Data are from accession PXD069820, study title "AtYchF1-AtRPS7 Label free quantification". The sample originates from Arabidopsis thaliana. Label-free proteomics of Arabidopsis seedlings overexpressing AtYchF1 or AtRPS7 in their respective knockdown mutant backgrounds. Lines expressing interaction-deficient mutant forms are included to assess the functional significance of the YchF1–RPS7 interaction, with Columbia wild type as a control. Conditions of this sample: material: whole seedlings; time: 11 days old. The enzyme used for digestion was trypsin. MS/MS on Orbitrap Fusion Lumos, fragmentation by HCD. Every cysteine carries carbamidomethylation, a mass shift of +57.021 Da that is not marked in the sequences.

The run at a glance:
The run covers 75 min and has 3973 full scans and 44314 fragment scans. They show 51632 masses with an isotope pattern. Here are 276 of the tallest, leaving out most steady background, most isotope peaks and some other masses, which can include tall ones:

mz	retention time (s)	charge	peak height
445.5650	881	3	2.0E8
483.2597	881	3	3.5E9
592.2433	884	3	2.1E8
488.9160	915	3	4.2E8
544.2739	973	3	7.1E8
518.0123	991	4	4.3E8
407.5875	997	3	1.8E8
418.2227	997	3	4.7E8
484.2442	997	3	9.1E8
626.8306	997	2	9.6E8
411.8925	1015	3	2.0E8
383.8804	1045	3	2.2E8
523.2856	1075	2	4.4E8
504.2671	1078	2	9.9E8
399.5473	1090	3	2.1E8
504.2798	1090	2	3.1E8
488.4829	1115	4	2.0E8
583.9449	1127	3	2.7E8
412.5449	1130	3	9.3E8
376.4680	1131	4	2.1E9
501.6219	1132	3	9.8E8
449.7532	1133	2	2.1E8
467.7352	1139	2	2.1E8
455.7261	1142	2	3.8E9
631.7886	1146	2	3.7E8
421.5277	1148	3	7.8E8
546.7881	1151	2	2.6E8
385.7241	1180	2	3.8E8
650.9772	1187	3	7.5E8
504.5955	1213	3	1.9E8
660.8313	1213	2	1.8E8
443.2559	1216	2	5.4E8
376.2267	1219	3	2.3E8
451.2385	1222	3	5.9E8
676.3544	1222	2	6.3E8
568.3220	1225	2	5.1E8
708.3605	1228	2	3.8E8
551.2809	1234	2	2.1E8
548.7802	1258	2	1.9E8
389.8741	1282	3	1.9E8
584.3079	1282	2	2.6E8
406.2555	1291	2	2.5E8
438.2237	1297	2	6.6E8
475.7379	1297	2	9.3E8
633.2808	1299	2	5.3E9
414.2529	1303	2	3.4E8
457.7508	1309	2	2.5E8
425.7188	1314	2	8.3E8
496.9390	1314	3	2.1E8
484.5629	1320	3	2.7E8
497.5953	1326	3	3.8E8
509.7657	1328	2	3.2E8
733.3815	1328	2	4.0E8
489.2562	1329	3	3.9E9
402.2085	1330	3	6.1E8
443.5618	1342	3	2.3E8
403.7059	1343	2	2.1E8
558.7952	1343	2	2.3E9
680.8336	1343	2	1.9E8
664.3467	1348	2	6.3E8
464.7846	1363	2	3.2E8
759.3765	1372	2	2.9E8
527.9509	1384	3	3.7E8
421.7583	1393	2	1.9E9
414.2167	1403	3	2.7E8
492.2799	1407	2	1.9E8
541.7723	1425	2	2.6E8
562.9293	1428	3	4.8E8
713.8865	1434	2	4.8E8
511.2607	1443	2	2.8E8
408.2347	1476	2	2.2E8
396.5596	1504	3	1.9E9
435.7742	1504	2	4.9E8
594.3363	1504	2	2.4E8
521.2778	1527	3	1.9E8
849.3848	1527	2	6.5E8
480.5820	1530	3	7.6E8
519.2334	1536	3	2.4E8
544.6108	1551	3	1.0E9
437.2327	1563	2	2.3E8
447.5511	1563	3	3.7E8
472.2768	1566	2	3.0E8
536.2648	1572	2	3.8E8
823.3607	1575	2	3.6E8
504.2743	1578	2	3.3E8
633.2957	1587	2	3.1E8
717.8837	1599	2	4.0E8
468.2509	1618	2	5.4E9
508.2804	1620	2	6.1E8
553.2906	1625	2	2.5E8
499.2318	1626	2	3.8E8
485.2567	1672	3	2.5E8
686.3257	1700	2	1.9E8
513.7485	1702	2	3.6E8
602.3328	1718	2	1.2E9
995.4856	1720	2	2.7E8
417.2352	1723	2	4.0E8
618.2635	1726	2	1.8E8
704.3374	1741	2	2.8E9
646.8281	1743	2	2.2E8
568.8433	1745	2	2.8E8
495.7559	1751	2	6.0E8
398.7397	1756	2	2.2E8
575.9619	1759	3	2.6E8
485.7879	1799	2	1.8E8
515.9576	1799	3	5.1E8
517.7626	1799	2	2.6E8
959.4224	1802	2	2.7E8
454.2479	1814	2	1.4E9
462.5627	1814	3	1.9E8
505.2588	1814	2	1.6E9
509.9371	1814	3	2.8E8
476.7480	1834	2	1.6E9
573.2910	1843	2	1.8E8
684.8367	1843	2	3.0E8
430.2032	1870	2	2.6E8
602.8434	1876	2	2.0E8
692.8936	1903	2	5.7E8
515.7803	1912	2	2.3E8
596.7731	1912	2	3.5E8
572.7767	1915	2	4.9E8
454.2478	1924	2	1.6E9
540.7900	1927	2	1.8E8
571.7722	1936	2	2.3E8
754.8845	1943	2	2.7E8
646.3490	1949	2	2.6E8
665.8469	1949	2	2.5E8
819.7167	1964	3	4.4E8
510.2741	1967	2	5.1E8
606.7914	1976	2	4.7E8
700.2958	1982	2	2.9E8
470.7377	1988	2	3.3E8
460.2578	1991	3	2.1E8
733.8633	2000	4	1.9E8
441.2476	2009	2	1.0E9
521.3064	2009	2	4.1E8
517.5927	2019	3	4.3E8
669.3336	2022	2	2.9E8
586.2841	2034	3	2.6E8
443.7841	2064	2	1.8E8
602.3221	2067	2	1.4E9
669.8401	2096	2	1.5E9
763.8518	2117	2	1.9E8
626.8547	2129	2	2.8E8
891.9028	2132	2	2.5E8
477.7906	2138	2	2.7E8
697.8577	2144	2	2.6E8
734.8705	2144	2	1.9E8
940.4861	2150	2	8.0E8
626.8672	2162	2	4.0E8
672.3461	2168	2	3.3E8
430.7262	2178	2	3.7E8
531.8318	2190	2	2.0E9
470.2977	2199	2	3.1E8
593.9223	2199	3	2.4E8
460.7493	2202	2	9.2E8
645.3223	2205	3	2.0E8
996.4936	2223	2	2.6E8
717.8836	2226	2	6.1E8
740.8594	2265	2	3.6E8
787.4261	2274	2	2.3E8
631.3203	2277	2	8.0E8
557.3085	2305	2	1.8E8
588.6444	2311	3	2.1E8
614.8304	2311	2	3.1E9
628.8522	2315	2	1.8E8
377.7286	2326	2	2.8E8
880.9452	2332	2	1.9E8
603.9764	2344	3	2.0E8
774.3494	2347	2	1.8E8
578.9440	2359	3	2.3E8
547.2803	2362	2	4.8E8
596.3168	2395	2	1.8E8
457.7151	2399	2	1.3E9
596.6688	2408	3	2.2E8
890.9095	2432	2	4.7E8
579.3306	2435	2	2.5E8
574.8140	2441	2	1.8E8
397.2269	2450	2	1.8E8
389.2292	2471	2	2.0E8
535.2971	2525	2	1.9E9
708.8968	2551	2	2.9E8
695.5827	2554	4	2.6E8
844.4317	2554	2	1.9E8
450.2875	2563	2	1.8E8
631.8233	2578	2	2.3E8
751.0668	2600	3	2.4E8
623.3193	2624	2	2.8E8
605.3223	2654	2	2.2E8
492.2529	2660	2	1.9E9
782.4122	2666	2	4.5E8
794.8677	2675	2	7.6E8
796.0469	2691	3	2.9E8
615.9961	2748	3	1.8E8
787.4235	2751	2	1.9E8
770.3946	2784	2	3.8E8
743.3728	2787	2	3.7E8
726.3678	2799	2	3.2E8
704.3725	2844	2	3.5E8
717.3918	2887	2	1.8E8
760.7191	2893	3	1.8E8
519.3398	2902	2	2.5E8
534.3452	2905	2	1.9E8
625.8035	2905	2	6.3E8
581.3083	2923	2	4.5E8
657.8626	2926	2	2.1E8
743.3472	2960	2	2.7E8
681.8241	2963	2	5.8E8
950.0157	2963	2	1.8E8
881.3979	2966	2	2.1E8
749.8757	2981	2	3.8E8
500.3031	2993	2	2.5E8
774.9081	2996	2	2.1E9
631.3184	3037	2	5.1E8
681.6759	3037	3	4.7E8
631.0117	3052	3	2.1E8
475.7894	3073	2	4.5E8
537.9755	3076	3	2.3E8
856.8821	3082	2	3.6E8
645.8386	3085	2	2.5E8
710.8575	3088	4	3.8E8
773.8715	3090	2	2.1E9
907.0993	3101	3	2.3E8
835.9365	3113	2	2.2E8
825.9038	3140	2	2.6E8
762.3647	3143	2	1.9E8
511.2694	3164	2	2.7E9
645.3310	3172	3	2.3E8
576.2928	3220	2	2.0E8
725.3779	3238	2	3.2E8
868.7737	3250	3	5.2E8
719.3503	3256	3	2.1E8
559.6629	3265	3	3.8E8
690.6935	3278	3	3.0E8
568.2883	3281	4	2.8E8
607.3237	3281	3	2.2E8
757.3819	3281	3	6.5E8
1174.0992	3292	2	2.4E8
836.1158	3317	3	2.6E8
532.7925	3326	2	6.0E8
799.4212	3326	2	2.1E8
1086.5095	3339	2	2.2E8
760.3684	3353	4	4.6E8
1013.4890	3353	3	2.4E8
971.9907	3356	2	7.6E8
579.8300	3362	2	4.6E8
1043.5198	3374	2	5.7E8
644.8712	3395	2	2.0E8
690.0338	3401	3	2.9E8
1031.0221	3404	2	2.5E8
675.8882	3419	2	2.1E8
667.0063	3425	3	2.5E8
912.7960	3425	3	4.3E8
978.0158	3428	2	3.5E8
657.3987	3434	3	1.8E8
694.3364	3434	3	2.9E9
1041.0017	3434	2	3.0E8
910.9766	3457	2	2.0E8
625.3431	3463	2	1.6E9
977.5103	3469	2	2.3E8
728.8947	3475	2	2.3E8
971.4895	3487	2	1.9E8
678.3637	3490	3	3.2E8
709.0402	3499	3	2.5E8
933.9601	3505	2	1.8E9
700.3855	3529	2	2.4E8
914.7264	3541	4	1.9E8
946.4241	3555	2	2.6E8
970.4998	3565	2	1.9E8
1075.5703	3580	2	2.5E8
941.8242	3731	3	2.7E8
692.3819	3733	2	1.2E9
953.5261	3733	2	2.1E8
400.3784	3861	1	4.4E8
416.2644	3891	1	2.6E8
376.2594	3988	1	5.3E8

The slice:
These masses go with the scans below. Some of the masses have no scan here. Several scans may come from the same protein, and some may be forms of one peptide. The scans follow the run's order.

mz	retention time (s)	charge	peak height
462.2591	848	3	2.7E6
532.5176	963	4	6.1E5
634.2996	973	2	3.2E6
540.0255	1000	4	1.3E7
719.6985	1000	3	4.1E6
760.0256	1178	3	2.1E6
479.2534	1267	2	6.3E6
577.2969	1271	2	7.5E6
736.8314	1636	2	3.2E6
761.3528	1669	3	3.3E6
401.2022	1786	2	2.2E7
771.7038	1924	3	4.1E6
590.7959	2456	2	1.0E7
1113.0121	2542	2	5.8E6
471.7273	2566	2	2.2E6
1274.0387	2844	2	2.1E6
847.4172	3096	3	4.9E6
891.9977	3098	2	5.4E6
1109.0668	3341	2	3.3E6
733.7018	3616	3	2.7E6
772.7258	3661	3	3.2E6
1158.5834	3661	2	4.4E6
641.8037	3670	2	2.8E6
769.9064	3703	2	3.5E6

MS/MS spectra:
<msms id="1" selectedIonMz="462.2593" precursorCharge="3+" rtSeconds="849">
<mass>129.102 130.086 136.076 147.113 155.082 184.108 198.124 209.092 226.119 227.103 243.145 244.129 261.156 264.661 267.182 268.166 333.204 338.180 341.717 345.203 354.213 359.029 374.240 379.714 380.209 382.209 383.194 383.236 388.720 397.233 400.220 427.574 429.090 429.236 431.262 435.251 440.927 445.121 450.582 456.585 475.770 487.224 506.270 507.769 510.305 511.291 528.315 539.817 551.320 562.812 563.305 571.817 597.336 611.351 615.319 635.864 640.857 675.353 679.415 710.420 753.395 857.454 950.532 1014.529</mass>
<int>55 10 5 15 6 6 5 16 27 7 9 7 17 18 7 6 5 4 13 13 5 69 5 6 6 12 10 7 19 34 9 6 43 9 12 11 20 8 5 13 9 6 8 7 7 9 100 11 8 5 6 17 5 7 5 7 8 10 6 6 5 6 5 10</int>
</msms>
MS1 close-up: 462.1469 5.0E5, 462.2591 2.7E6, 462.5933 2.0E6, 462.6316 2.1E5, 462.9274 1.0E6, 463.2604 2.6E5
Rank 1: NKKPEIM(+15.99)PGLNK [0.99]
From: B12D protein (AXX17_At3g42170, A0A178V7L9)
Peak labels: 147.113 [y1], 261.156 [y2], 374.240 [y3], 431.262 [y4], 528.315 [y5], 264.661 [y5²⁺], 675.353 [y6], 338.180 [y6²⁺], 1014.529 [y9], 507.769 [y9²⁺], 571.817 [y10²⁺], 635.864 [y11²⁺], 243.145 [b2], 597.336 [b5], 710.420 [b6], 857.454 [b7], 429.236 [b7²⁺], 506.270 [b9²⁺], 562.812 [b10²⁺], 129.102 [y1-H2O], 130.086 [y1-NH3], 244.129 [y2-NH3], 511.291 [y5-NH3], 611.351 [y6-CH4SO], 950.532 [y9-CH4SO], 475.770 [y9-CH4SO²⁺], 539.817 [y10-CH4SO²⁺], 563.305 [y10-NH3²⁺], 226.119 [b2-NH3], 354.213 [b3-NH3], 440.927 [precursor-CH4SO³⁺], 456.585 [precursor-NH3³⁺], 155.082 [internal PG], 209.092 [internal PE-H2O], 227.103 [internal PE], 268.166 [internal PGL], 382.209 [internal PGLN], 487.224 [internal PEIM(+15.99)]

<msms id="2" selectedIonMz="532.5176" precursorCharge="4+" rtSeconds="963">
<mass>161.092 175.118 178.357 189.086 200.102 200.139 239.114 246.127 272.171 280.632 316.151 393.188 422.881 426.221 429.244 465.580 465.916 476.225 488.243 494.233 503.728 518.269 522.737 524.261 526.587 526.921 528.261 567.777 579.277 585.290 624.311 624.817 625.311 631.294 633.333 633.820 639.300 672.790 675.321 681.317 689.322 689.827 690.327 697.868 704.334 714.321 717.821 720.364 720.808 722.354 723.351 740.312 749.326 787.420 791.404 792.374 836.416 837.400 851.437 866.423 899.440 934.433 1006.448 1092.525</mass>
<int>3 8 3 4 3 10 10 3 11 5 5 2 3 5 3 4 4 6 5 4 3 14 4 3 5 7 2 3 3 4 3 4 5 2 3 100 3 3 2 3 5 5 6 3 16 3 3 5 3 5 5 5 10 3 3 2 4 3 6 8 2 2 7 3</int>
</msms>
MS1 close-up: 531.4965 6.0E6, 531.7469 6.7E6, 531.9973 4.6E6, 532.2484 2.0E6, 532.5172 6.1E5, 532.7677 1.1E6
Rank 1: not identified

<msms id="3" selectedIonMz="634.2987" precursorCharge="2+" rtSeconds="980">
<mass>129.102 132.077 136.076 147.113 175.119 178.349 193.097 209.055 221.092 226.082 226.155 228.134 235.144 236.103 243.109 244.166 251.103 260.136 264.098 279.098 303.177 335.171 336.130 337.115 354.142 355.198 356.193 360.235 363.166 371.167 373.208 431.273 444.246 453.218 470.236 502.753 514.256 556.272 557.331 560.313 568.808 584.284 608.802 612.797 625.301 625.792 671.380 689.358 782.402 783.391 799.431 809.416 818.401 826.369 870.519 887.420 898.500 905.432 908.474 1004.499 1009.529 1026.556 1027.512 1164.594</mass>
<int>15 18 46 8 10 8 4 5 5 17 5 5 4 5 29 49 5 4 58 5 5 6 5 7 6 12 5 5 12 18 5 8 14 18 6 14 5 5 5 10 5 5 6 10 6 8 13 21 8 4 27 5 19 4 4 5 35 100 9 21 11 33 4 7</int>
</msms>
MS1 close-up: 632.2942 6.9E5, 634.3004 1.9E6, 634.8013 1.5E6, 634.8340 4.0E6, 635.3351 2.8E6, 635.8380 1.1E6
Rank 1: (+43.01)-GYVSEEEAGKR [0.85]
From: Protochlorophyllide reductase C, chloroplastic (PORC, O48741)
Peak labels: 175.119 [y1], 360.235 [y3], 431.273 [y4], 560.313 [y5], 689.358 [y6], 818.401 [y7], 905.432 [y8], 453.218 [y8²⁺], 1004.499 [y9], 502.753 [y9²⁺], 584.284 [y10²⁺], 264.098 [b2], 363.166 [b3], 887.420 [y8-H2O], 236.103 [a2], 335.171 [a3], 625.792 [precursor-NH3²⁺], 136.076 [Imm-Y]

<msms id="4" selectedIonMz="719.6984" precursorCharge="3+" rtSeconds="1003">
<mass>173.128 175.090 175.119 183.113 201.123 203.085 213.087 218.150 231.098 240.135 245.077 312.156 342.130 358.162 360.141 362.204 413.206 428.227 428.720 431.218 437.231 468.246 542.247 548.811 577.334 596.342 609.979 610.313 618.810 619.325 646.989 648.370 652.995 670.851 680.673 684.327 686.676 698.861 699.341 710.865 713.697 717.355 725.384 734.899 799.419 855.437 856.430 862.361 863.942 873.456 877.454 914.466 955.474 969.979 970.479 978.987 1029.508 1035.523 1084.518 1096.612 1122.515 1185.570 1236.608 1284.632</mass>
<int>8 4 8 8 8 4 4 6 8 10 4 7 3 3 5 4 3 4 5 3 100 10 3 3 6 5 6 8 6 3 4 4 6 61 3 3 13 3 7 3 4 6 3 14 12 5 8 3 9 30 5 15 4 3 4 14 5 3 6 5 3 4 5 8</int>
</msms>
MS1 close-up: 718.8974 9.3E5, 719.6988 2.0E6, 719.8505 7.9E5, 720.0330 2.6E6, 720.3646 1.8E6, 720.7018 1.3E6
Rank 1: VTETEEKPAALDPSSEAARR [0.90]
From: Small ribosomal subunit protein cS22 (PSRP2, Q8VYM4)
Peak labels: 175.119 [y1], 873.456 [y8], 437.231 [y8²⁺], 670.851 [y13²⁺], 734.899 [y14²⁺], 799.419 [y15²⁺], 863.942 [y16²⁺], 914.466 [y17²⁺], 609.979 [y17³⁺], 978.987 [y18²⁺], 652.995 [y18³⁺], 1029.508 [y19²⁺], 686.676 [y19³⁺], 201.123 [b2], 431.218 [b4], 1284.632 [b12], 855.437 [y8-H2O], 856.430 [y8-NH3], 428.227 [y8-H2O²⁺], 428.720 [y8-NH3²⁺], 970.479 [y9-H2O], 969.979 [y18-H2O²⁺], 183.113 [b2-H2O], 312.156 [b3-H2O], 413.206 [b4-H2O], 542.247 [b5-H2O], 173.128 [a2], 713.697 [precursor-H2O³⁺], 213.087 [internal DP], 231.098 [internal TE], 240.135 [internal PAA], 342.130 [internal ETE-H2O], 360.141 [internal ETE], 468.246 [internal PAALD], 610.313 [y17³⁺ 13C]

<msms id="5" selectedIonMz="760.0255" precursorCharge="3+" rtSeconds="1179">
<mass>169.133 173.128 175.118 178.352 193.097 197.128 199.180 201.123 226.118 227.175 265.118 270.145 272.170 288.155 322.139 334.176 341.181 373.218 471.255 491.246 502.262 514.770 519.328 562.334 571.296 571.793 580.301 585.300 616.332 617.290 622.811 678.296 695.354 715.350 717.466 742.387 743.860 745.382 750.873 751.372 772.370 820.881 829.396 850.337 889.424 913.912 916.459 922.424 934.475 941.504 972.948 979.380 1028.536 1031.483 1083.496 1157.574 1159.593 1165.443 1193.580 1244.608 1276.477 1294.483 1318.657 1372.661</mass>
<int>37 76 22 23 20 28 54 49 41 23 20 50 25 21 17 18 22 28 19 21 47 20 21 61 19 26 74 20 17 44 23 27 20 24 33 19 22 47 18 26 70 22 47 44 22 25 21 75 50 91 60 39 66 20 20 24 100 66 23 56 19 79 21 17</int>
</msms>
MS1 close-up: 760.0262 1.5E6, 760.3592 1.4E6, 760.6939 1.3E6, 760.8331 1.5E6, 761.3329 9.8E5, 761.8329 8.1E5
Rank 1: LGYTGENGGGQSESPVKDETPR [0.99]
From: Low-temperature-induced 65 kDa protein (LTI65, Q04980)
Peak labels: 175.118 [y1], 272.170 [y2], 373.218 [y3], 502.262 [y4], 617.290 [y5], 745.382 [y6], 941.504 [y8], 471.255 [y8²⁺], 1028.536 [y9], 514.770 [y9²⁺], 1157.574 [y10], 1244.608 [y11], 622.811 [y11²⁺], 1372.661 [y12], 715.350 [y13²⁺], 743.860 [y14²⁺], 772.370 [y15²⁺], 829.396 [y16²⁺], 922.424 [y18²⁺], 972.948 [y19²⁺], 334.176 [b3], 820.881 [y16-NH3²⁺], 913.912 [y18-NH3²⁺], 322.139 [internal GYT]

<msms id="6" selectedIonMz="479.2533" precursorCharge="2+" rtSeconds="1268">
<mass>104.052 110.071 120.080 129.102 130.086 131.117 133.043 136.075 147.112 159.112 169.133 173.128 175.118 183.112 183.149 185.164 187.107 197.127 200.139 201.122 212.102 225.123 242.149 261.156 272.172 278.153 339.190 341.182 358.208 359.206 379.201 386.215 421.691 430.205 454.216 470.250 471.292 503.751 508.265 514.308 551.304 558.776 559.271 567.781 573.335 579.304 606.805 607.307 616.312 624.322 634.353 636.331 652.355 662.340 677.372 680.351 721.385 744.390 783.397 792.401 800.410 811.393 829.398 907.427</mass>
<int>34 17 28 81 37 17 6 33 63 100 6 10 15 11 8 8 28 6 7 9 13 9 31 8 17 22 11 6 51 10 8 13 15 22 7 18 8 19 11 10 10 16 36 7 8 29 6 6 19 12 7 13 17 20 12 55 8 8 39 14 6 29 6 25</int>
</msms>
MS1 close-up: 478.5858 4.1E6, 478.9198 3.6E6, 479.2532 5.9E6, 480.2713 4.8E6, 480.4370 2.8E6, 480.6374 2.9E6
Rank 1: RFGFATMK [0.90]
From: Small ribosomal subunit protein cS22 (PSRP2, Q8VYM4)
Peak labels: 147.112 [y1], 278.153 [y2], 379.201 [y3], 508.265 [b4], 579.304 [b5], 680.351 [b6], 811.393 [b7], 129.102 [y1-H2O], 130.086 [y1-NH3], 662.340 [b6-H2O], 652.355 [a6], 783.397 [a7], 470.250 [precursor-H2O²⁺], 104.052 [Imm-M], 120.080 [Imm-F]

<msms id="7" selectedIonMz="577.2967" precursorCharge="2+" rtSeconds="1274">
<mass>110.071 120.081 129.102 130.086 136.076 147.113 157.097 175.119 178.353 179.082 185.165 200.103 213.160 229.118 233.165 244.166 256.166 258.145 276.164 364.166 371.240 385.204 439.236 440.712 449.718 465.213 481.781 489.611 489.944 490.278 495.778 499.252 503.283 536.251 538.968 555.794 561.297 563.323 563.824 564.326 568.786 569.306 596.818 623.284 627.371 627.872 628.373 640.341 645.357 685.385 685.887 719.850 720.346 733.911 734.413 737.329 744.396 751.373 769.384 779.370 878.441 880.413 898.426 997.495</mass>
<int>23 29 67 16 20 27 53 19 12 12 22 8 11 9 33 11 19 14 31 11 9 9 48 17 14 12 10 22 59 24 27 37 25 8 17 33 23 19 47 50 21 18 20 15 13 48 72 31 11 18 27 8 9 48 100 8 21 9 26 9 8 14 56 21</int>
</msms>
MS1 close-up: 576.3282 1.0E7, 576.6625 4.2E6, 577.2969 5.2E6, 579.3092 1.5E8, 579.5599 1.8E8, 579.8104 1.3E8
Rank 1: (+43.01)-LVEEHGAVEK [0.85]
From: Small ribosomal subunit protein cS22 (PSRP2, Q8VYM4)
Peak labels: 147.113 [y1], 503.283 [y5], 640.341 [y6], 769.384 [y7], 898.426 [y8], 449.718 [y8²⁺], 997.495 [y9], 499.252 [y9²⁺], 157.097 [b1], 256.166 [b2], 779.370 [b7], 878.441 [b8], 130.086 [y1-NH3], 258.145 [y2-H2O], 751.373 [y7-H2O], 880.413 [y8-H2O], 440.712 [y8-H2O²⁺], 129.102 [a1], 568.786 [precursor-NH3²⁺], 110.071 [Imm-H]

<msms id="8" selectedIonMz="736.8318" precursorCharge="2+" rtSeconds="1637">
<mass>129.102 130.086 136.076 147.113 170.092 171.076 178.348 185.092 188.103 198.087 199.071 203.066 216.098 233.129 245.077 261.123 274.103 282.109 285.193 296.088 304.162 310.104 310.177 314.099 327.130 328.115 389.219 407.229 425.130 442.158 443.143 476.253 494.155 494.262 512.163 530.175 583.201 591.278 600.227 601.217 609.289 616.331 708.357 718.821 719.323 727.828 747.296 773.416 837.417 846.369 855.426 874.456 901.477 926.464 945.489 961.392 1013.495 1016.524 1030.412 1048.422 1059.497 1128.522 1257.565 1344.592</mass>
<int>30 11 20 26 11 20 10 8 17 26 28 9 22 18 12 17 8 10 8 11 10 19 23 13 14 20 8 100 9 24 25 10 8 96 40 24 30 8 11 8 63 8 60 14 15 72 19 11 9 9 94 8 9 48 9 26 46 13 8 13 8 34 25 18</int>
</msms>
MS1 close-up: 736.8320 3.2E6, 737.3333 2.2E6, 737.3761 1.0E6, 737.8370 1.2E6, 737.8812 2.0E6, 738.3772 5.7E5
Rank 1: QSEDSAFVDSPYK [0.99]
From: Small ribosomal subunit protein cS22 (PSRP2, Q8VYM4)
Peak labels: 147.113 [y1], 310.177 [y2], 407.229 [y3], 494.262 [y4], 609.289 [y5], 708.357 [y6], 855.426 [y7], 926.464 [y8], 1013.495 [y9], 1128.522 [y10], 1257.565 [y11], 1344.592 [y12], 216.098 [b2], 129.102 [y1-H2O], 130.086 [y1-NH3], 389.219 [y3-H2O], 476.253 [y4-H2O], 591.278 [y5-H2O], 837.417 [y7-H2O], 198.087 [b2-H2O], 199.071 [b2-NH3], 327.130 [b3-H2O], 328.115 [b3-NH3], 442.158 [b4-H2O], 443.143 [b4-NH3], 530.175 [b5-NH3], 600.227 [b6-H2O], 601.217 [b6-NH3], 747.296 [b7-H2O], 846.369 [b8-H2O], 961.392 [b9-H2O], 1048.422 [b10-H2O], 188.103 [a2], 727.828 [precursor-H2O²⁺], 185.092 [internal SP], 203.066 [internal DS], 233.129 [internal PY-CO], 245.077 [internal ED], 261.123 [internal PY], 274.103 [internal DSA], 136.076 [Imm-Y]

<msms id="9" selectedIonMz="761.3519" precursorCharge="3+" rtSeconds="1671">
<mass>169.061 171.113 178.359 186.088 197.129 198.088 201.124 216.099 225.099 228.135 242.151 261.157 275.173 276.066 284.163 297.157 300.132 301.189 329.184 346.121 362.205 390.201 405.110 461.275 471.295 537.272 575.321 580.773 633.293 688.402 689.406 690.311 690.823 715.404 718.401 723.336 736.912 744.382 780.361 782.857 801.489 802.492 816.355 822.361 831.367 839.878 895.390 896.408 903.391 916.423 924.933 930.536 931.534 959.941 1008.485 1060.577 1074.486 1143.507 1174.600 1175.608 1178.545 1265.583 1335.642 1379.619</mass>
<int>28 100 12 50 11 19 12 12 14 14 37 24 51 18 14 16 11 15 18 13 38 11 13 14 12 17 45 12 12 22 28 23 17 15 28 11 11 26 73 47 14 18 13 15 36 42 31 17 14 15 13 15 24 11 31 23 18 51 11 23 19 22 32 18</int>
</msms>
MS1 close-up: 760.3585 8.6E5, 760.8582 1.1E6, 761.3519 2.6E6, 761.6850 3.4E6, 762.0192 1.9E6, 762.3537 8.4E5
Rank 1: unknown

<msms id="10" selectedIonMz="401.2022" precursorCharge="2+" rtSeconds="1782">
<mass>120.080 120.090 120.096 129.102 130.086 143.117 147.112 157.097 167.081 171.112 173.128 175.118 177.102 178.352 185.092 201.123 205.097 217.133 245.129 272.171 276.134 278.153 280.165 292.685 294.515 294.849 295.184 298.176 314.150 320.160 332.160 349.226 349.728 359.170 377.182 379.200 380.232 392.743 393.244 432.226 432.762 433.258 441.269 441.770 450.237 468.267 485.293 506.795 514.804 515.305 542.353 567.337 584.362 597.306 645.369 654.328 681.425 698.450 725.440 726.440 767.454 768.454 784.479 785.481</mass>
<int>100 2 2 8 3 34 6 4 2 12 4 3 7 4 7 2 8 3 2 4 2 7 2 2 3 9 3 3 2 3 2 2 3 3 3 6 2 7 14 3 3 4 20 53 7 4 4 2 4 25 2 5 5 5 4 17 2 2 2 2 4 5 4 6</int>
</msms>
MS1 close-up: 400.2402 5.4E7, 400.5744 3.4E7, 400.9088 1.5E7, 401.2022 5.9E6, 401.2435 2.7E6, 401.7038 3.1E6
Compared with scan 6, this peptide measures about 156.10 Da lighter. Shared peaks include scan 6's y1, y2 and y3.
Rank 1: FGFATMK [0.99]
From: Small ribosomal subunit protein cS22 (PSRP2, Q8VYM4)
Peak labels: 147.112 [y1], 278.153 [y2], 379.200 [y3], 450.237 [y4], 597.306 [y5], 654.328 [y6], 205.097 [b2], 129.102 [y1-H2O], 130.086 [y1-NH3], 432.226 [y4-H2O], 177.102 [a2], 276.134 [internal GFA], 320.160 [internal FAT], 377.182 [internal GFAT], 120.080 [Imm-F]

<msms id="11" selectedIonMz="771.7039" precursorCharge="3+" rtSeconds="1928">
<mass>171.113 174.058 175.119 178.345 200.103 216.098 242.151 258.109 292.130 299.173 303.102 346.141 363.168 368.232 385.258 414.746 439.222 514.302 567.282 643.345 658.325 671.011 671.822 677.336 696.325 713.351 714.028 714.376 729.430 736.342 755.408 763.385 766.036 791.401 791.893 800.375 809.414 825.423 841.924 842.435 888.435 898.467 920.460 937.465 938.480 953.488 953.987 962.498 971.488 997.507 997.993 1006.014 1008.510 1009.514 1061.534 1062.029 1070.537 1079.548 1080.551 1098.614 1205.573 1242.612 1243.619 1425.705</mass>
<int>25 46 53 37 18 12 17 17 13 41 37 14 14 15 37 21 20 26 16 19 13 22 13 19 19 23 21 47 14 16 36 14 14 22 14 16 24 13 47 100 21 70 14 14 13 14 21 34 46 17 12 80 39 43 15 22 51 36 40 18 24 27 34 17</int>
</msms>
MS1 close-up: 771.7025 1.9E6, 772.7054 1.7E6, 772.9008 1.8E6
Rank 1: (+42.01)-MESQLTRPYGHEQAEEPIR [0.99]
From: Low-temperature-induced 65 kDa protein (LTI65, Q04980)
Peak labels: 175.119 [y1], 385.258 [y3], 514.302 [y4], 643.345 [y5], 714.376 [y6], 842.435 [y7], 971.488 [y8], 1425.705 [y12], 713.351 [y12²⁺], 791.401 [y13²⁺], 841.924 [y14²⁺], 898.467 [y15²⁺], 962.498 [y16²⁺], 1006.014 [y17²⁺], 671.011 [y17³⁺], 1070.537 [y18²⁺], 714.028 [y18³⁺], 174.058 [b1], 303.102 [b2], 888.435 [b7], 1205.573 [b10], 671.822 [b11²⁺], 736.342 [b12²⁺], 800.375 [b13²⁺], 368.232 [y3-NH3], 825.423 [y7-NH3], 953.488 [y8-H2O], 953.987 [y16-NH3²⁺], 997.507 [y17-NH3²⁺], 1061.534 [y18-H2O²⁺], 1062.029 [y18-NH3²⁺], 766.036 [precursor-NH3³⁺], 200.103 [internal QA], 216.098 [internal SQ], 242.151 [internal QL], 258.109 [internal EQ]
Probable co-eluting peptide: VAQYAAQLEQYEK [z=2] - 171.113 [b2], 299.173 [b3], 439.222 [y3], 567.282 [y4], 696.325 [y5], 809.414 [y6], 937.465 [y7], 1008.510 [y8], 1079.548 [y9], 1242.612 [y10]

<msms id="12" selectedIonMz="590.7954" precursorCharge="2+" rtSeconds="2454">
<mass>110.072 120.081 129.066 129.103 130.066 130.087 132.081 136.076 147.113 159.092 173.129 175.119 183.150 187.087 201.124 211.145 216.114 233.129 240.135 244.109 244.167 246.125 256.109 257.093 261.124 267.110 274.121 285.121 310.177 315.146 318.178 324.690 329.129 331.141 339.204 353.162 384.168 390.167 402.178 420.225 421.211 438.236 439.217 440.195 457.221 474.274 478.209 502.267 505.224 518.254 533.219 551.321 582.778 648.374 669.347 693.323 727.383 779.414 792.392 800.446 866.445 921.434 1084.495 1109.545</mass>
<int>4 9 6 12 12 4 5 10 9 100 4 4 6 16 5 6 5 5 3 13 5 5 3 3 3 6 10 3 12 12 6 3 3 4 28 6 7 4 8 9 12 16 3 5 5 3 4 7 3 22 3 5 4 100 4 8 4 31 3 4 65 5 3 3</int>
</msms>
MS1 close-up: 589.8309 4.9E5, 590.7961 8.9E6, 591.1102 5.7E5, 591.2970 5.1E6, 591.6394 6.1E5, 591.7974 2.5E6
Rank 1: QFGSETPMKR [0.50]
From: Glucose and ribitol dehydrogenase homolog 2 (At3g05260, Q9MA93), if the peptide is right
Peak labels: 175.119 [y1], 518.254 [y9-NH3²⁺], 315.146 [b3-H2O], 402.178 [b4-H2O], 120.081 [Imm-F]

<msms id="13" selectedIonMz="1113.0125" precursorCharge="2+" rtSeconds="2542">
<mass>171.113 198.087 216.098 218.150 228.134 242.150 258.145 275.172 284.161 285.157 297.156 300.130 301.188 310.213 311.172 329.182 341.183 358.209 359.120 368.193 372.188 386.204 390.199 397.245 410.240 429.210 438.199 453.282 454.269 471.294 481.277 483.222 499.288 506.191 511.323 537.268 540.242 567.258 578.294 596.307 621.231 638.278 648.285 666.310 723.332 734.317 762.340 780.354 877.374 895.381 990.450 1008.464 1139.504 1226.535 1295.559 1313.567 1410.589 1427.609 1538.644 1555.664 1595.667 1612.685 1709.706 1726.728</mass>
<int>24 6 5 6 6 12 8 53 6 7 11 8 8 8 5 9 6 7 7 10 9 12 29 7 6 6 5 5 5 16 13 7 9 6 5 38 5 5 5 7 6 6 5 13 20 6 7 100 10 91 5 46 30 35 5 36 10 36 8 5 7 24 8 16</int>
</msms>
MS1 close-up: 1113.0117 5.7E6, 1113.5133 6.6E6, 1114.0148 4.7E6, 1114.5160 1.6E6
Rank 1: GLASGLNGQNSSMIDGGEFDGAK [0.99]
From: Protochlorophyllide reductase C, chloroplastic (PORC, O48741)
Peak labels: 218.150 [y2], 275.172 [y3], 390.199 [y4], 537.268 [y5], 666.310 [y6], 723.332 [y7], 780.354 [y8], 895.381 [y9], 1008.464 [y10], 1139.504 [y11], 1226.535 [y12], 1313.567 [y13], 1427.609 [y14], 1555.664 [y15], 1612.685 [y16], 1726.728 [y17], 171.113 [b2], 242.150 [b3], 329.182 [b4], 386.204 [b5], 499.288 [b6], 258.145 [y3-NH3], 372.188 [y4-H2O], 762.340 [y8-H2O], 877.374 [y9-H2O], 990.450 [y10-H2O], 1295.559 [y13-H2O], 648.285 [y13-H2O²⁺], 1410.589 [y14-NH3], 1538.644 [y15-NH3], 1595.667 [y16-NH3], 1709.706 [y17-NH3], 311.172 [b4-H2O], 368.193 [b5-H2O], 481.277 [b6-H2O], 596.307 [b7-NH3], 301.188 [a4], 358.209 [a5], 471.294 [a6], 198.087 [internal ASG-H2O], 216.098 [internal ASG], 228.134 [internal LN], 285.157 [internal GLN], 300.130 [internal NGQ], 359.120 [internal DGGE]

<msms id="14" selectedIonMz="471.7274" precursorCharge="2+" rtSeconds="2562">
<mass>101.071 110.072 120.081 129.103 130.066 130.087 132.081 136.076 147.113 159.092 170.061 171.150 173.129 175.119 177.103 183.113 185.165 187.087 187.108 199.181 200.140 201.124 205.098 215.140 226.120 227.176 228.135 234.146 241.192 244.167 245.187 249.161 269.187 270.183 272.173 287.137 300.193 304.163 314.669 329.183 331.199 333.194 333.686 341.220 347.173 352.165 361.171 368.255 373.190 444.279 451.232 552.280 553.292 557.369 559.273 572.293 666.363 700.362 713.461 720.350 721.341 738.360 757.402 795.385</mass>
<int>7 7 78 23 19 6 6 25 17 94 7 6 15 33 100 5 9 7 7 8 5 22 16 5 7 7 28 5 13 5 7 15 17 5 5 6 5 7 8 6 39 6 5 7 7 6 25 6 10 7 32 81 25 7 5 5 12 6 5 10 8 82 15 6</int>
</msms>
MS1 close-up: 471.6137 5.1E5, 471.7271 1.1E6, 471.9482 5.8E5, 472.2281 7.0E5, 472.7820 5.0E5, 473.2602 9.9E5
Rank 1: GFWTFER [0.99]
From: hypothetical protein (AXX17_At1g61270, A0A178W1I8)
Peak labels: 175.119 [y1], 304.163 [y2], 451.232 [y3], 552.280 [y4], 738.360 [y5], 205.098 [b2], 287.137 [y2-NH3], 720.350 [y5-H2O], 361.171 [y5-NH3²⁺], 187.087 [b2-H2O], 177.103 [a2], 120.081 [Imm-F], 159.092 [Imm-W]

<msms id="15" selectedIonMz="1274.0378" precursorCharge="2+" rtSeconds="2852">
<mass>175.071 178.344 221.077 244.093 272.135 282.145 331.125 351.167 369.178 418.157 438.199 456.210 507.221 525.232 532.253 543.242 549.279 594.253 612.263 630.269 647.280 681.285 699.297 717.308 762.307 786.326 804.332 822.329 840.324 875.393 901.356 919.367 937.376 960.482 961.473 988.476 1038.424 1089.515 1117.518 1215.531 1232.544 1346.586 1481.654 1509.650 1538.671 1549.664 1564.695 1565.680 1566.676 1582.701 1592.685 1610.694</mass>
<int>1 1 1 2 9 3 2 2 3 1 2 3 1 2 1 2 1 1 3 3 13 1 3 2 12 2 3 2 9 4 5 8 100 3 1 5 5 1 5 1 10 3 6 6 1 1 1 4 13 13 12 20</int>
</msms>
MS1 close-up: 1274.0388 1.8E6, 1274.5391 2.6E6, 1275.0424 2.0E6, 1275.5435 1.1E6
Rank 1: RDPYDDLLEDNYTPPSSSSSSSD [0.99]
From: hypothetical protein (AXX17_At1g61270, A0A178W1I8)
Peak labels: 221.077 [y2], 840.324 [y9], 937.376 [y10], 1038.424 [y11], 272.135 [b2], 532.253 [b4], 647.280 [b5], 762.307 [b6], 875.393 [b7], 988.476 [b8], 1117.518 [b9], 1232.544 [b10], 1346.586 [b11], 1509.650 [b12], 1610.694 [b13], 919.367 [y10-H2O], 1592.685 [b13-H2O], 960.482 [a8], 1481.654 [a12], 1582.701 [a13], 175.071 [internal SS], 282.145 [internal PPS], 369.178 [internal PPSS], 456.210 [internal PPSSS], 543.242 [internal PPSSSS]

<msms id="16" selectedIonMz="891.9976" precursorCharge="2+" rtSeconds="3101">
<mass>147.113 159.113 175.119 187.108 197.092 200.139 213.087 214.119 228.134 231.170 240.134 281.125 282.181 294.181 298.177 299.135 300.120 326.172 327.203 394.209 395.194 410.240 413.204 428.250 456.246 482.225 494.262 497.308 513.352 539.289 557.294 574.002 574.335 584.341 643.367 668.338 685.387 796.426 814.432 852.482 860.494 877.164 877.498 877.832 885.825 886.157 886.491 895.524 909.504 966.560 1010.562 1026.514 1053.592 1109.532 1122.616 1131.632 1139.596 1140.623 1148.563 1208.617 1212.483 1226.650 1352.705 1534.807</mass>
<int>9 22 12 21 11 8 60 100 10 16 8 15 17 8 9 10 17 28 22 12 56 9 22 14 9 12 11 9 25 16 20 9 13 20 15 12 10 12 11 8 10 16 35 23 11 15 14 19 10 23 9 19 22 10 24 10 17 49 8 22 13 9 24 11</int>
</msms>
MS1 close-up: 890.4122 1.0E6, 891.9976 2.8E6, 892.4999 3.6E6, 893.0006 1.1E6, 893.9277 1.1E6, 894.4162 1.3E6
Rank 1: VNITEKPIASSPDLSVL [0.99]
From: Small ribosomal subunit protein cS22 (PSRP2, Q8VYM4)
Peak labels: 231.170 [y2], 643.367 [y6], 214.119 [b2], 327.203 [b3], 428.250 [b4], 557.294 [b5], 685.387 [b6], 895.524 [b8], 966.560 [b9], 1053.592 [b10], 1140.623 [b11], 1352.705 [b13], 197.092 [b2-NH3], 410.240 [b4-H2O], 1122.616 [b11-H2O], 668.338 [b13-NH3²⁺], 1534.807 [b15-H2O], 282.181 [internal PIA], 300.120 [internal SPD], 326.172 [internal PDL], 413.204 [internal SPDL], 456.246 [internal TEKP]

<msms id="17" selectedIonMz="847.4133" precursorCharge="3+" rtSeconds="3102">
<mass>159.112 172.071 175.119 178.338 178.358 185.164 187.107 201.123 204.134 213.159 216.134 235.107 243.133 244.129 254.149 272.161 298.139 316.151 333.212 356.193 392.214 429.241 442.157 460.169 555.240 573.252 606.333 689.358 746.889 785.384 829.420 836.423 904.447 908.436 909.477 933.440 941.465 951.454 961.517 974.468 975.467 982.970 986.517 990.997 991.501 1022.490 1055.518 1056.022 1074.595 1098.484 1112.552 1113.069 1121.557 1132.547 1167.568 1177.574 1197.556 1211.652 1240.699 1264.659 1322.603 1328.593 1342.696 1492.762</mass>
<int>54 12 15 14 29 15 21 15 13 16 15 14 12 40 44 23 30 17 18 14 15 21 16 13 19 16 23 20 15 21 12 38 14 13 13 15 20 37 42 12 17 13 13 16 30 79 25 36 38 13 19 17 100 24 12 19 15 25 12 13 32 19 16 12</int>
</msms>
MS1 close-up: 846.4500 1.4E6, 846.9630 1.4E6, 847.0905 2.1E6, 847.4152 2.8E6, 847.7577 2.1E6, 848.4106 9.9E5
Rank 1: SVGMSKEDYTVMHLDLASLESVK isolated at M+1 [0.85]
From: Protochlorophyllide reductase C, chloroplastic (PORC, O48741)
Peak labels: 333.212 [y3], 961.517 [y9], 1074.595 [y10], 1211.652 [y11], 606.333 [y11²⁺], 1342.696 [y12], 975.467 [y17²⁺], 187.107 [b2], 244.129 [b3], 1098.484 [b10], 1197.556 [b11], 1328.593 [b12], 982.970 [b18²⁺], 159.112 [a2], 216.134 [a3], 254.149 [internal LAS-H2O], 272.161 [internal LAS], 298.139 [internal ESV-H2O], 316.151 [internal ESV]

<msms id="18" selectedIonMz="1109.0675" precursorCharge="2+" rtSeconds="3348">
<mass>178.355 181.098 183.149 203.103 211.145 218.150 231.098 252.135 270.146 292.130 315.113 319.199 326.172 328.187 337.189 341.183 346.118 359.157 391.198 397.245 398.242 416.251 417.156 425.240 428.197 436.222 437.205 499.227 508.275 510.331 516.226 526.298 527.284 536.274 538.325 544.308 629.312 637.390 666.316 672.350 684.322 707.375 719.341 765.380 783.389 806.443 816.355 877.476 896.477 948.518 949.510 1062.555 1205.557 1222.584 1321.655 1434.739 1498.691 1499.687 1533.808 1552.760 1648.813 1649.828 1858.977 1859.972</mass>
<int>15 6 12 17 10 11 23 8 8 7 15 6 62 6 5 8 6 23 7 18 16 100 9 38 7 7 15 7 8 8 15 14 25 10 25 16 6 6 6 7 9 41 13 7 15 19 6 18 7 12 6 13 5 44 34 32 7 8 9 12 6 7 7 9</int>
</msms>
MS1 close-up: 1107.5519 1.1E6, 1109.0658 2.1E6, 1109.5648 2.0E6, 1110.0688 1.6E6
Rank 1: TEQPLDVLVCNAAVYQPTAK [0.99]
From: Protochlorophyllide reductase C, chloroplastic (PORC, O48741)
Peak labels: 218.150 [y2], 319.199 [y3], 416.251 [y4], 544.308 [y5], 707.375 [y6], 806.443 [y7], 877.476 [y8], 948.518 [y9], 1062.555 [y10], 1222.584 [y11], 1321.655 [y12], 1434.739 [y13], 1533.808 [y14], 1858.977 [y17], 231.098 [b2], 359.157 [b3], 684.322 [b6], 783.389 [b7], 896.477 [b8], 398.242 [y4-H2O], 526.298 [y5-H2O], 527.284 [y5-NH3], 1205.557 [y11-NH3], 666.316 [b6-H2O], 765.380 [b7-H2O], 203.103 [a2], 183.149 [internal PL-CO], 211.145 [internal PL], 252.135 [internal PTA-H2O], 270.146 [internal PTA], 292.130 [internal YQ], 326.172 [internal PLD], 328.187 [internal LDV], 346.118 [internal CNA], 391.198 [internal VYQ], 417.156 [internal CNAA], 425.240 [internal PLDV], 538.325 [internal PLDVL], 637.390 [internal PLDVLV], 1859.972 [y17 13C]

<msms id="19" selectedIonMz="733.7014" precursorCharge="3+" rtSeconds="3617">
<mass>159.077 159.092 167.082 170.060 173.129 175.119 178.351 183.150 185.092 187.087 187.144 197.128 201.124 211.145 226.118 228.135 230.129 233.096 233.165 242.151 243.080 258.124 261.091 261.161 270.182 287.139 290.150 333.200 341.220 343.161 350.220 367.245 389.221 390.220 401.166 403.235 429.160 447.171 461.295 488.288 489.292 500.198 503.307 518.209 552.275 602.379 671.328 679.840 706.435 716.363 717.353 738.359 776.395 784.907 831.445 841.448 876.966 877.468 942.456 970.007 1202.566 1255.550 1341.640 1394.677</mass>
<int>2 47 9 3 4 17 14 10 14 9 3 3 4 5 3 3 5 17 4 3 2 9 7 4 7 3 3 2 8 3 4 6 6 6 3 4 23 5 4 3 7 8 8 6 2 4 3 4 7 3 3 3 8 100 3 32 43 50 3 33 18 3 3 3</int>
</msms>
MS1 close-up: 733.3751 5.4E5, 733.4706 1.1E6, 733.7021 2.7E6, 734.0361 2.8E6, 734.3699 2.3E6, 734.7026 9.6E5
Relative to scan 14, the neutral mass is about 1256.64 Da heavier. Shared peaks include scan 14's y1, y4 and y5.
Rank 1: EMWALPIRPYGFWTFER [0.99]
From: hypothetical protein (AXX17_At1g61270, A0A178W1I8)
Peak labels: 175.119 [y1], 226.118 [y3²⁺], 552.275 [y4], 738.359 [y5], 942.456 [y7], 1202.566 [y9], 679.840 [y10²⁺], 784.907 [y12²⁺], 841.448 [y13²⁺], 876.966 [y14²⁺], 970.007 [y15²⁺], 261.091 [b2], 447.171 [b3], 518.209 [b4], 287.139 [y2-NH3], 1341.640 [y10-NH3], 671.328 [y10-NH3²⁺], 776.395 [y12-NH3²⁺], 243.080 [b2-H2O], 429.160 [b3-H2O], 500.198 [b4-H2O], 233.096 [a2], 183.150 [internal LP-CO], 211.145 [internal LP], 230.129 [internal WA-CO], 258.124 [internal WA], 367.245 [internal PIR], 159.092 [Imm-W], 877.468 [y14²⁺ 13C]

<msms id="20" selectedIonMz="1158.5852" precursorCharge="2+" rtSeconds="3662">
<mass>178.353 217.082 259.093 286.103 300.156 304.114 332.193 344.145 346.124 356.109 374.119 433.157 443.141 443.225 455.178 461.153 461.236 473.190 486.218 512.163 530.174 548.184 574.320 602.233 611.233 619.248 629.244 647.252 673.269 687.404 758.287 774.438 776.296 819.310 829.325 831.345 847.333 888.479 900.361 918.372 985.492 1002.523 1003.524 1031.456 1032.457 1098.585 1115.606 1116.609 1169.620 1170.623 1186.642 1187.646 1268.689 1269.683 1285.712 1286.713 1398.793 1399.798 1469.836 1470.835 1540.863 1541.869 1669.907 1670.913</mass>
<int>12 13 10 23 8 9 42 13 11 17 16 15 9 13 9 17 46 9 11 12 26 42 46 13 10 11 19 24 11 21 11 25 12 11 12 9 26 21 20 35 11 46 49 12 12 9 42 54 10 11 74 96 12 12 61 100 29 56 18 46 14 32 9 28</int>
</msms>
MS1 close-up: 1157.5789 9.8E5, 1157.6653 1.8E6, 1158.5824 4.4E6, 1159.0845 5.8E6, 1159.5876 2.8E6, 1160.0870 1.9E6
Rank 1: SSEEDVEAAIVALNNSLLEGQK [0.99]
From: Small ribosomal subunit protein cS22 (PSRP2, Q8VYM4)
Peak labels: 332.193 [y3], 461.236 [y4], 574.320 [y5], 687.404 [y6], 774.438 [y7], 888.479 [y8], 1002.523 [y9], 1115.606 [y10], 1186.642 [y11], 1285.712 [y12], 1398.793 [y13], 1469.836 [y14], 1540.863 [y15], 1669.907 [y16], 304.114 [b3], 433.157 [b4], 548.184 [b5], 647.252 [b6], 776.296 [b7], 847.333 [b8], 918.372 [b9], 1031.456 [b10], 443.225 [y4-H2O], 985.492 [y9-NH3], 1098.585 [y10-NH3], 1169.620 [y11-NH3], 1268.689 [y12-NH3], 286.103 [b3-H2O], 530.174 [b5-H2O], 629.244 [b6-H2O], 758.287 [b7-H2O], 829.325 [b8-H2O], 900.361 [b9-H2O], 217.082 [internal SE], 259.093 [internal EE], 300.156 [internal VEA], 344.145 [internal EDV], 346.124 [internal SEE], 356.109 [internal EED-H2O], 374.119 [internal EED], 461.153 [internal SEED], 473.190 [internal EEDV], 1003.524 [y9 13C], 1032.457 [b10 13C], 1116.609 [y10 13C], 1170.623 [y11-NH3 13C], 1187.646 [y11 13C], 1269.683 [y12-NH3 13C]

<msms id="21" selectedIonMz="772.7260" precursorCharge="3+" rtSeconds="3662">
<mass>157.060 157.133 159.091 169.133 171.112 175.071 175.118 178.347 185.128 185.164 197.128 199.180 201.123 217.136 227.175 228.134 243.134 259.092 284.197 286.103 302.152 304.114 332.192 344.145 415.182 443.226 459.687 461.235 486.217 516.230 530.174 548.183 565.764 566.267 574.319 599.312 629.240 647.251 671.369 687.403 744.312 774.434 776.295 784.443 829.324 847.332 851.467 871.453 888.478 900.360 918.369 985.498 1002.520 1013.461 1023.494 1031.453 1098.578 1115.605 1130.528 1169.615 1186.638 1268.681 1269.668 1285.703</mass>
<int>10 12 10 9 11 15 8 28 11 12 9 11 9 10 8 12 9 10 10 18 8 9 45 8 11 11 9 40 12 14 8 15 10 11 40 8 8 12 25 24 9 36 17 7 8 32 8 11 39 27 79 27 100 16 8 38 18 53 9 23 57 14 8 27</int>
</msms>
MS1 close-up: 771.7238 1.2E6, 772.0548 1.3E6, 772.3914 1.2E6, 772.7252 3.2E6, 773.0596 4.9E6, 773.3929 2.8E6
The same neutral mass as scan 20, at another charge and at about the same time. Recurring here: that scan's y5, y6, y7, y8, y9, y10, y11 and y12.
Rank 1: SSEEDVEAAIVALNNSLLEGQK [0.99]
From: Small ribosomal subunit protein cS22 (PSRP2, Q8VYM4)
Peak labels: 332.192 [y3], 461.235 [y4], 574.319 [y5], 687.403 [y6], 774.434 [y7], 888.478 [y8], 1002.520 [y9], 1115.605 [y10], 1186.638 [y11], 1285.703 [y12], 175.071 [b2], 304.114 [b3], 548.183 [b5], 647.251 [b6], 776.295 [b7], 847.332 [b8], 918.369 [b9], 1031.453 [b10], 1130.528 [b11], 443.226 [y4-H2O], 871.453 [y8-NH3], 985.498 [y9-NH3], 1098.578 [y10-NH3], 1169.615 [y11-NH3], 1268.681 [y12-NH3], 157.060 [b2-H2O], 286.103 [b3-H2O], 530.174 [b5-H2O], 629.240 [b6-H2O], 829.324 [b8-H2O], 900.360 [b9-H2O], 157.133 [internal AI-CO], 171.112 [internal VA], 185.128 [internal AI], 199.180 [internal LL-CO], 201.123 [internal SL], 227.175 [internal LL], 228.134 [internal LN], 243.134 [internal LE], 259.092 [internal EE], 284.197 [internal AIV], 344.145 [internal EDV], 415.182 [internal DVEA]

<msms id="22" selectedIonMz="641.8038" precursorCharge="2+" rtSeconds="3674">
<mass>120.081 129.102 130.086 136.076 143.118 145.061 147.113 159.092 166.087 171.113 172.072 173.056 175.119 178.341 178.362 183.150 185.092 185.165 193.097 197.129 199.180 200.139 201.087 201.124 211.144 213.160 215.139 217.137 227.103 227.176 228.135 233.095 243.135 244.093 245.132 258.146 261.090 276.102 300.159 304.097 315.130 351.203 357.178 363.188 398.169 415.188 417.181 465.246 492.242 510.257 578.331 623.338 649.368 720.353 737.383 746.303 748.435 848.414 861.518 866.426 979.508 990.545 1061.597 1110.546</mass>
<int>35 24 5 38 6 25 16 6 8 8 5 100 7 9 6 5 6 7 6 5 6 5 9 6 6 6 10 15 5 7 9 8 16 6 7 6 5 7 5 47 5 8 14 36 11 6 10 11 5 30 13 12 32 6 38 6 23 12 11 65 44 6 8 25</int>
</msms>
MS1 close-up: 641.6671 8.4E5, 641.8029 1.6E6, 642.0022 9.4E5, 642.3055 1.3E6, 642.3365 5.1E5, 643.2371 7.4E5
Rank 1: (+43.01)-EMLENLFSEK [0.90]
From: Small ribosomal subunit protein cS22 (PSRP2, Q8VYM4)
Peak labels: 147.113 [y1], 363.188 [y3], 510.257 [y4], 623.338 [y5], 737.383 [y6], 866.426 [y7], 979.508 [y8], 1110.546 [y9], 173.056 [b1], 304.097 [b2], 417.181 [b3], 129.102 [y1-H2O], 130.086 [y1-NH3], 258.146 [y2-H2O], 492.242 [y4-H2O], 720.353 [y6-NH3], 848.414 [y7-H2O], 145.061 [a1], 276.102 [a2], 200.139 [internal NL-CO], 215.139 [internal LE-CO], 217.137 [internal ML-CO], 228.135 [internal NL], 243.135 [internal LE], 244.093 [internal EN], 245.132 [internal ML], 357.178 [internal LEN], 120.081 [Imm-F]

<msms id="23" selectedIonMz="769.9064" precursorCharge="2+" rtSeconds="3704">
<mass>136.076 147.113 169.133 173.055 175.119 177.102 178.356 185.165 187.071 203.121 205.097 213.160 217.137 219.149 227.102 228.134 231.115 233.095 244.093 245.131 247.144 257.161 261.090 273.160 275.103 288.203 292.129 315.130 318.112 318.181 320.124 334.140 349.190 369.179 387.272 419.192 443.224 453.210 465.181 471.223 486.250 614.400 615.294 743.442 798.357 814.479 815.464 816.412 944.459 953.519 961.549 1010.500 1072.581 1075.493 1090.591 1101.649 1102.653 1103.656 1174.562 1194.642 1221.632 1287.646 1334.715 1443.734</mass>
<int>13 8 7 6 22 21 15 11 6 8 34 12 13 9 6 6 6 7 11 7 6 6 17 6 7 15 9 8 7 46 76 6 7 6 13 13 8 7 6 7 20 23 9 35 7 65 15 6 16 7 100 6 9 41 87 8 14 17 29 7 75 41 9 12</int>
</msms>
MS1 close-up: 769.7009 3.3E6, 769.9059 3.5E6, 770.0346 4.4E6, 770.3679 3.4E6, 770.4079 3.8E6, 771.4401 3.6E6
Rank 1: GFIMEFAENLVLR [0.99]
From: hypothetical protein (AXX17_At1g61270, A0A178W1I8)
Peak labels: 175.119 [y1], 288.203 [y2], 387.272 [y3], 614.400 [y5], 743.442 [y6], 814.479 [y7], 961.549 [y8], 1090.591 [y9], 1221.632 [y10], 1334.715 [y11], 205.097 [b2], 318.181 [b3], 1072.581 [y9-H2O], 177.102 [a2], 185.165 [internal LV-CO], 213.160 [internal LV], 217.137 [internal IM-CO], 228.134 [internal NL], 233.095 [internal ME-CO], 244.093 [internal EN], 245.131 [internal IM], 261.090 [internal ME], 315.130 [internal AEN]
Probable co-eluting peptide: DGFVMGEGAGVLVMESLEHAMK [z=3] - 147.113 [y1], 173.055 [b2], 320.124 [b3], 349.190 [y3], 419.192 [b4], 486.250 [y4], 615.294 [y5], 1075.493 [y9], 1174.562 [y10], 1287.646 [y11], 1443.734 [y13]

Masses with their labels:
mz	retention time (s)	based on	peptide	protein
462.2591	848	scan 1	NKKPEIM(+15.99)PGLNK	B12D protein (A0A178V7L9)
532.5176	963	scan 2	unassigned	-
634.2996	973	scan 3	(+43.01)-GYVSEEEAGKR	PORC
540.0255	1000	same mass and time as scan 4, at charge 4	VTETEEKPAALDPSSEAARR	PSRP2
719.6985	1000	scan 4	VTETEEKPAALDPSSEAARR	PSRP2
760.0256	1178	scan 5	LGYTGENGGGQSESPVKDETPR	LTI65
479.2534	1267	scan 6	RFGFATMK	PSRP2
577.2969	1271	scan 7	(+43.01)-LVEEHGAVEK	PSRP2
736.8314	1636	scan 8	QSEDSAFVDSPYK	PSRP2
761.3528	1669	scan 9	unassigned	-
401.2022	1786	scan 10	FGFATMK	PSRP2
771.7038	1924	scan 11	(+42.01)-MESQLTRPYGHEQAEEPIR	LTI65
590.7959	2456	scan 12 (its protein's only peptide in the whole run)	QFGSETPMKR (uncertain)	At3g05260, if the peptide is right (rests on one peptide)
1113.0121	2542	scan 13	GLASGLNGQNSSMIDGGEFDGAK	PORC
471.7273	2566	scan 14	GFWTFER	hypothetical protein (A0A178W1I8)
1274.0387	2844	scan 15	RDPYDDLLEDNYTPPSSSSSSSD	hypothetical protein (A0A178W1I8)
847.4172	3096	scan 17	SVGMSKEDYTVMHLDLASLESVK isolated at M+1	PORC
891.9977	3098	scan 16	VNITEKPIASSPDLSVL	PSRP2
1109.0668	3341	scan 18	TEQPLDVLVCNAAVYQPTAK	PORC
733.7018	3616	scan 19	EMWALPIRPYGFWTFER	hypothetical protein (A0A178W1I8)
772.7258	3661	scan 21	SSEEDVEAAIVALNNSLLEGQK	PSRP2
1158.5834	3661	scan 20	SSEEDVEAAIVALNNSLLEGQK	PSRP2
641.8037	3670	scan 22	(+43.01)-EMLENLFSEK	PSRP2
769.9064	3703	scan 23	GFIMEFAENLVLR	hypothetical protein (A0A178W1I8)

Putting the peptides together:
- Scans 3, 13, 17 and 18: 4 peptides of Protochlorophyllide reductase C, chloroplastic (PORC, O48741). These scans cover residues 133-155, 164-183, 252-274 and 337-347 of its 401 residues.
- Scans 4, 6, 7, 8, 10, 16, 20, 21 and 22: 8 peptides of Small ribosomal subunit protein cS22 (PSRP2, Q8VYM4). These scans cover residues 58-77, 95-104, 118-125, 149-178, 191-200 and 226-247 of its 253 residues.
- Scans 5 and 11: 2 peptides of Low-temperature-induced 65 kDa protein (LTI65, Q04980). These scans cover residues 1-19 and 408-429 of its 619 residues.
- Scans 14, 15, 19 and 23: 4 peptides of hypothetical protein (AXX17_At1g61270, A0A178W1I8). These scans cover residues 2-14, 42-58 and 76-98 of its 98 residues.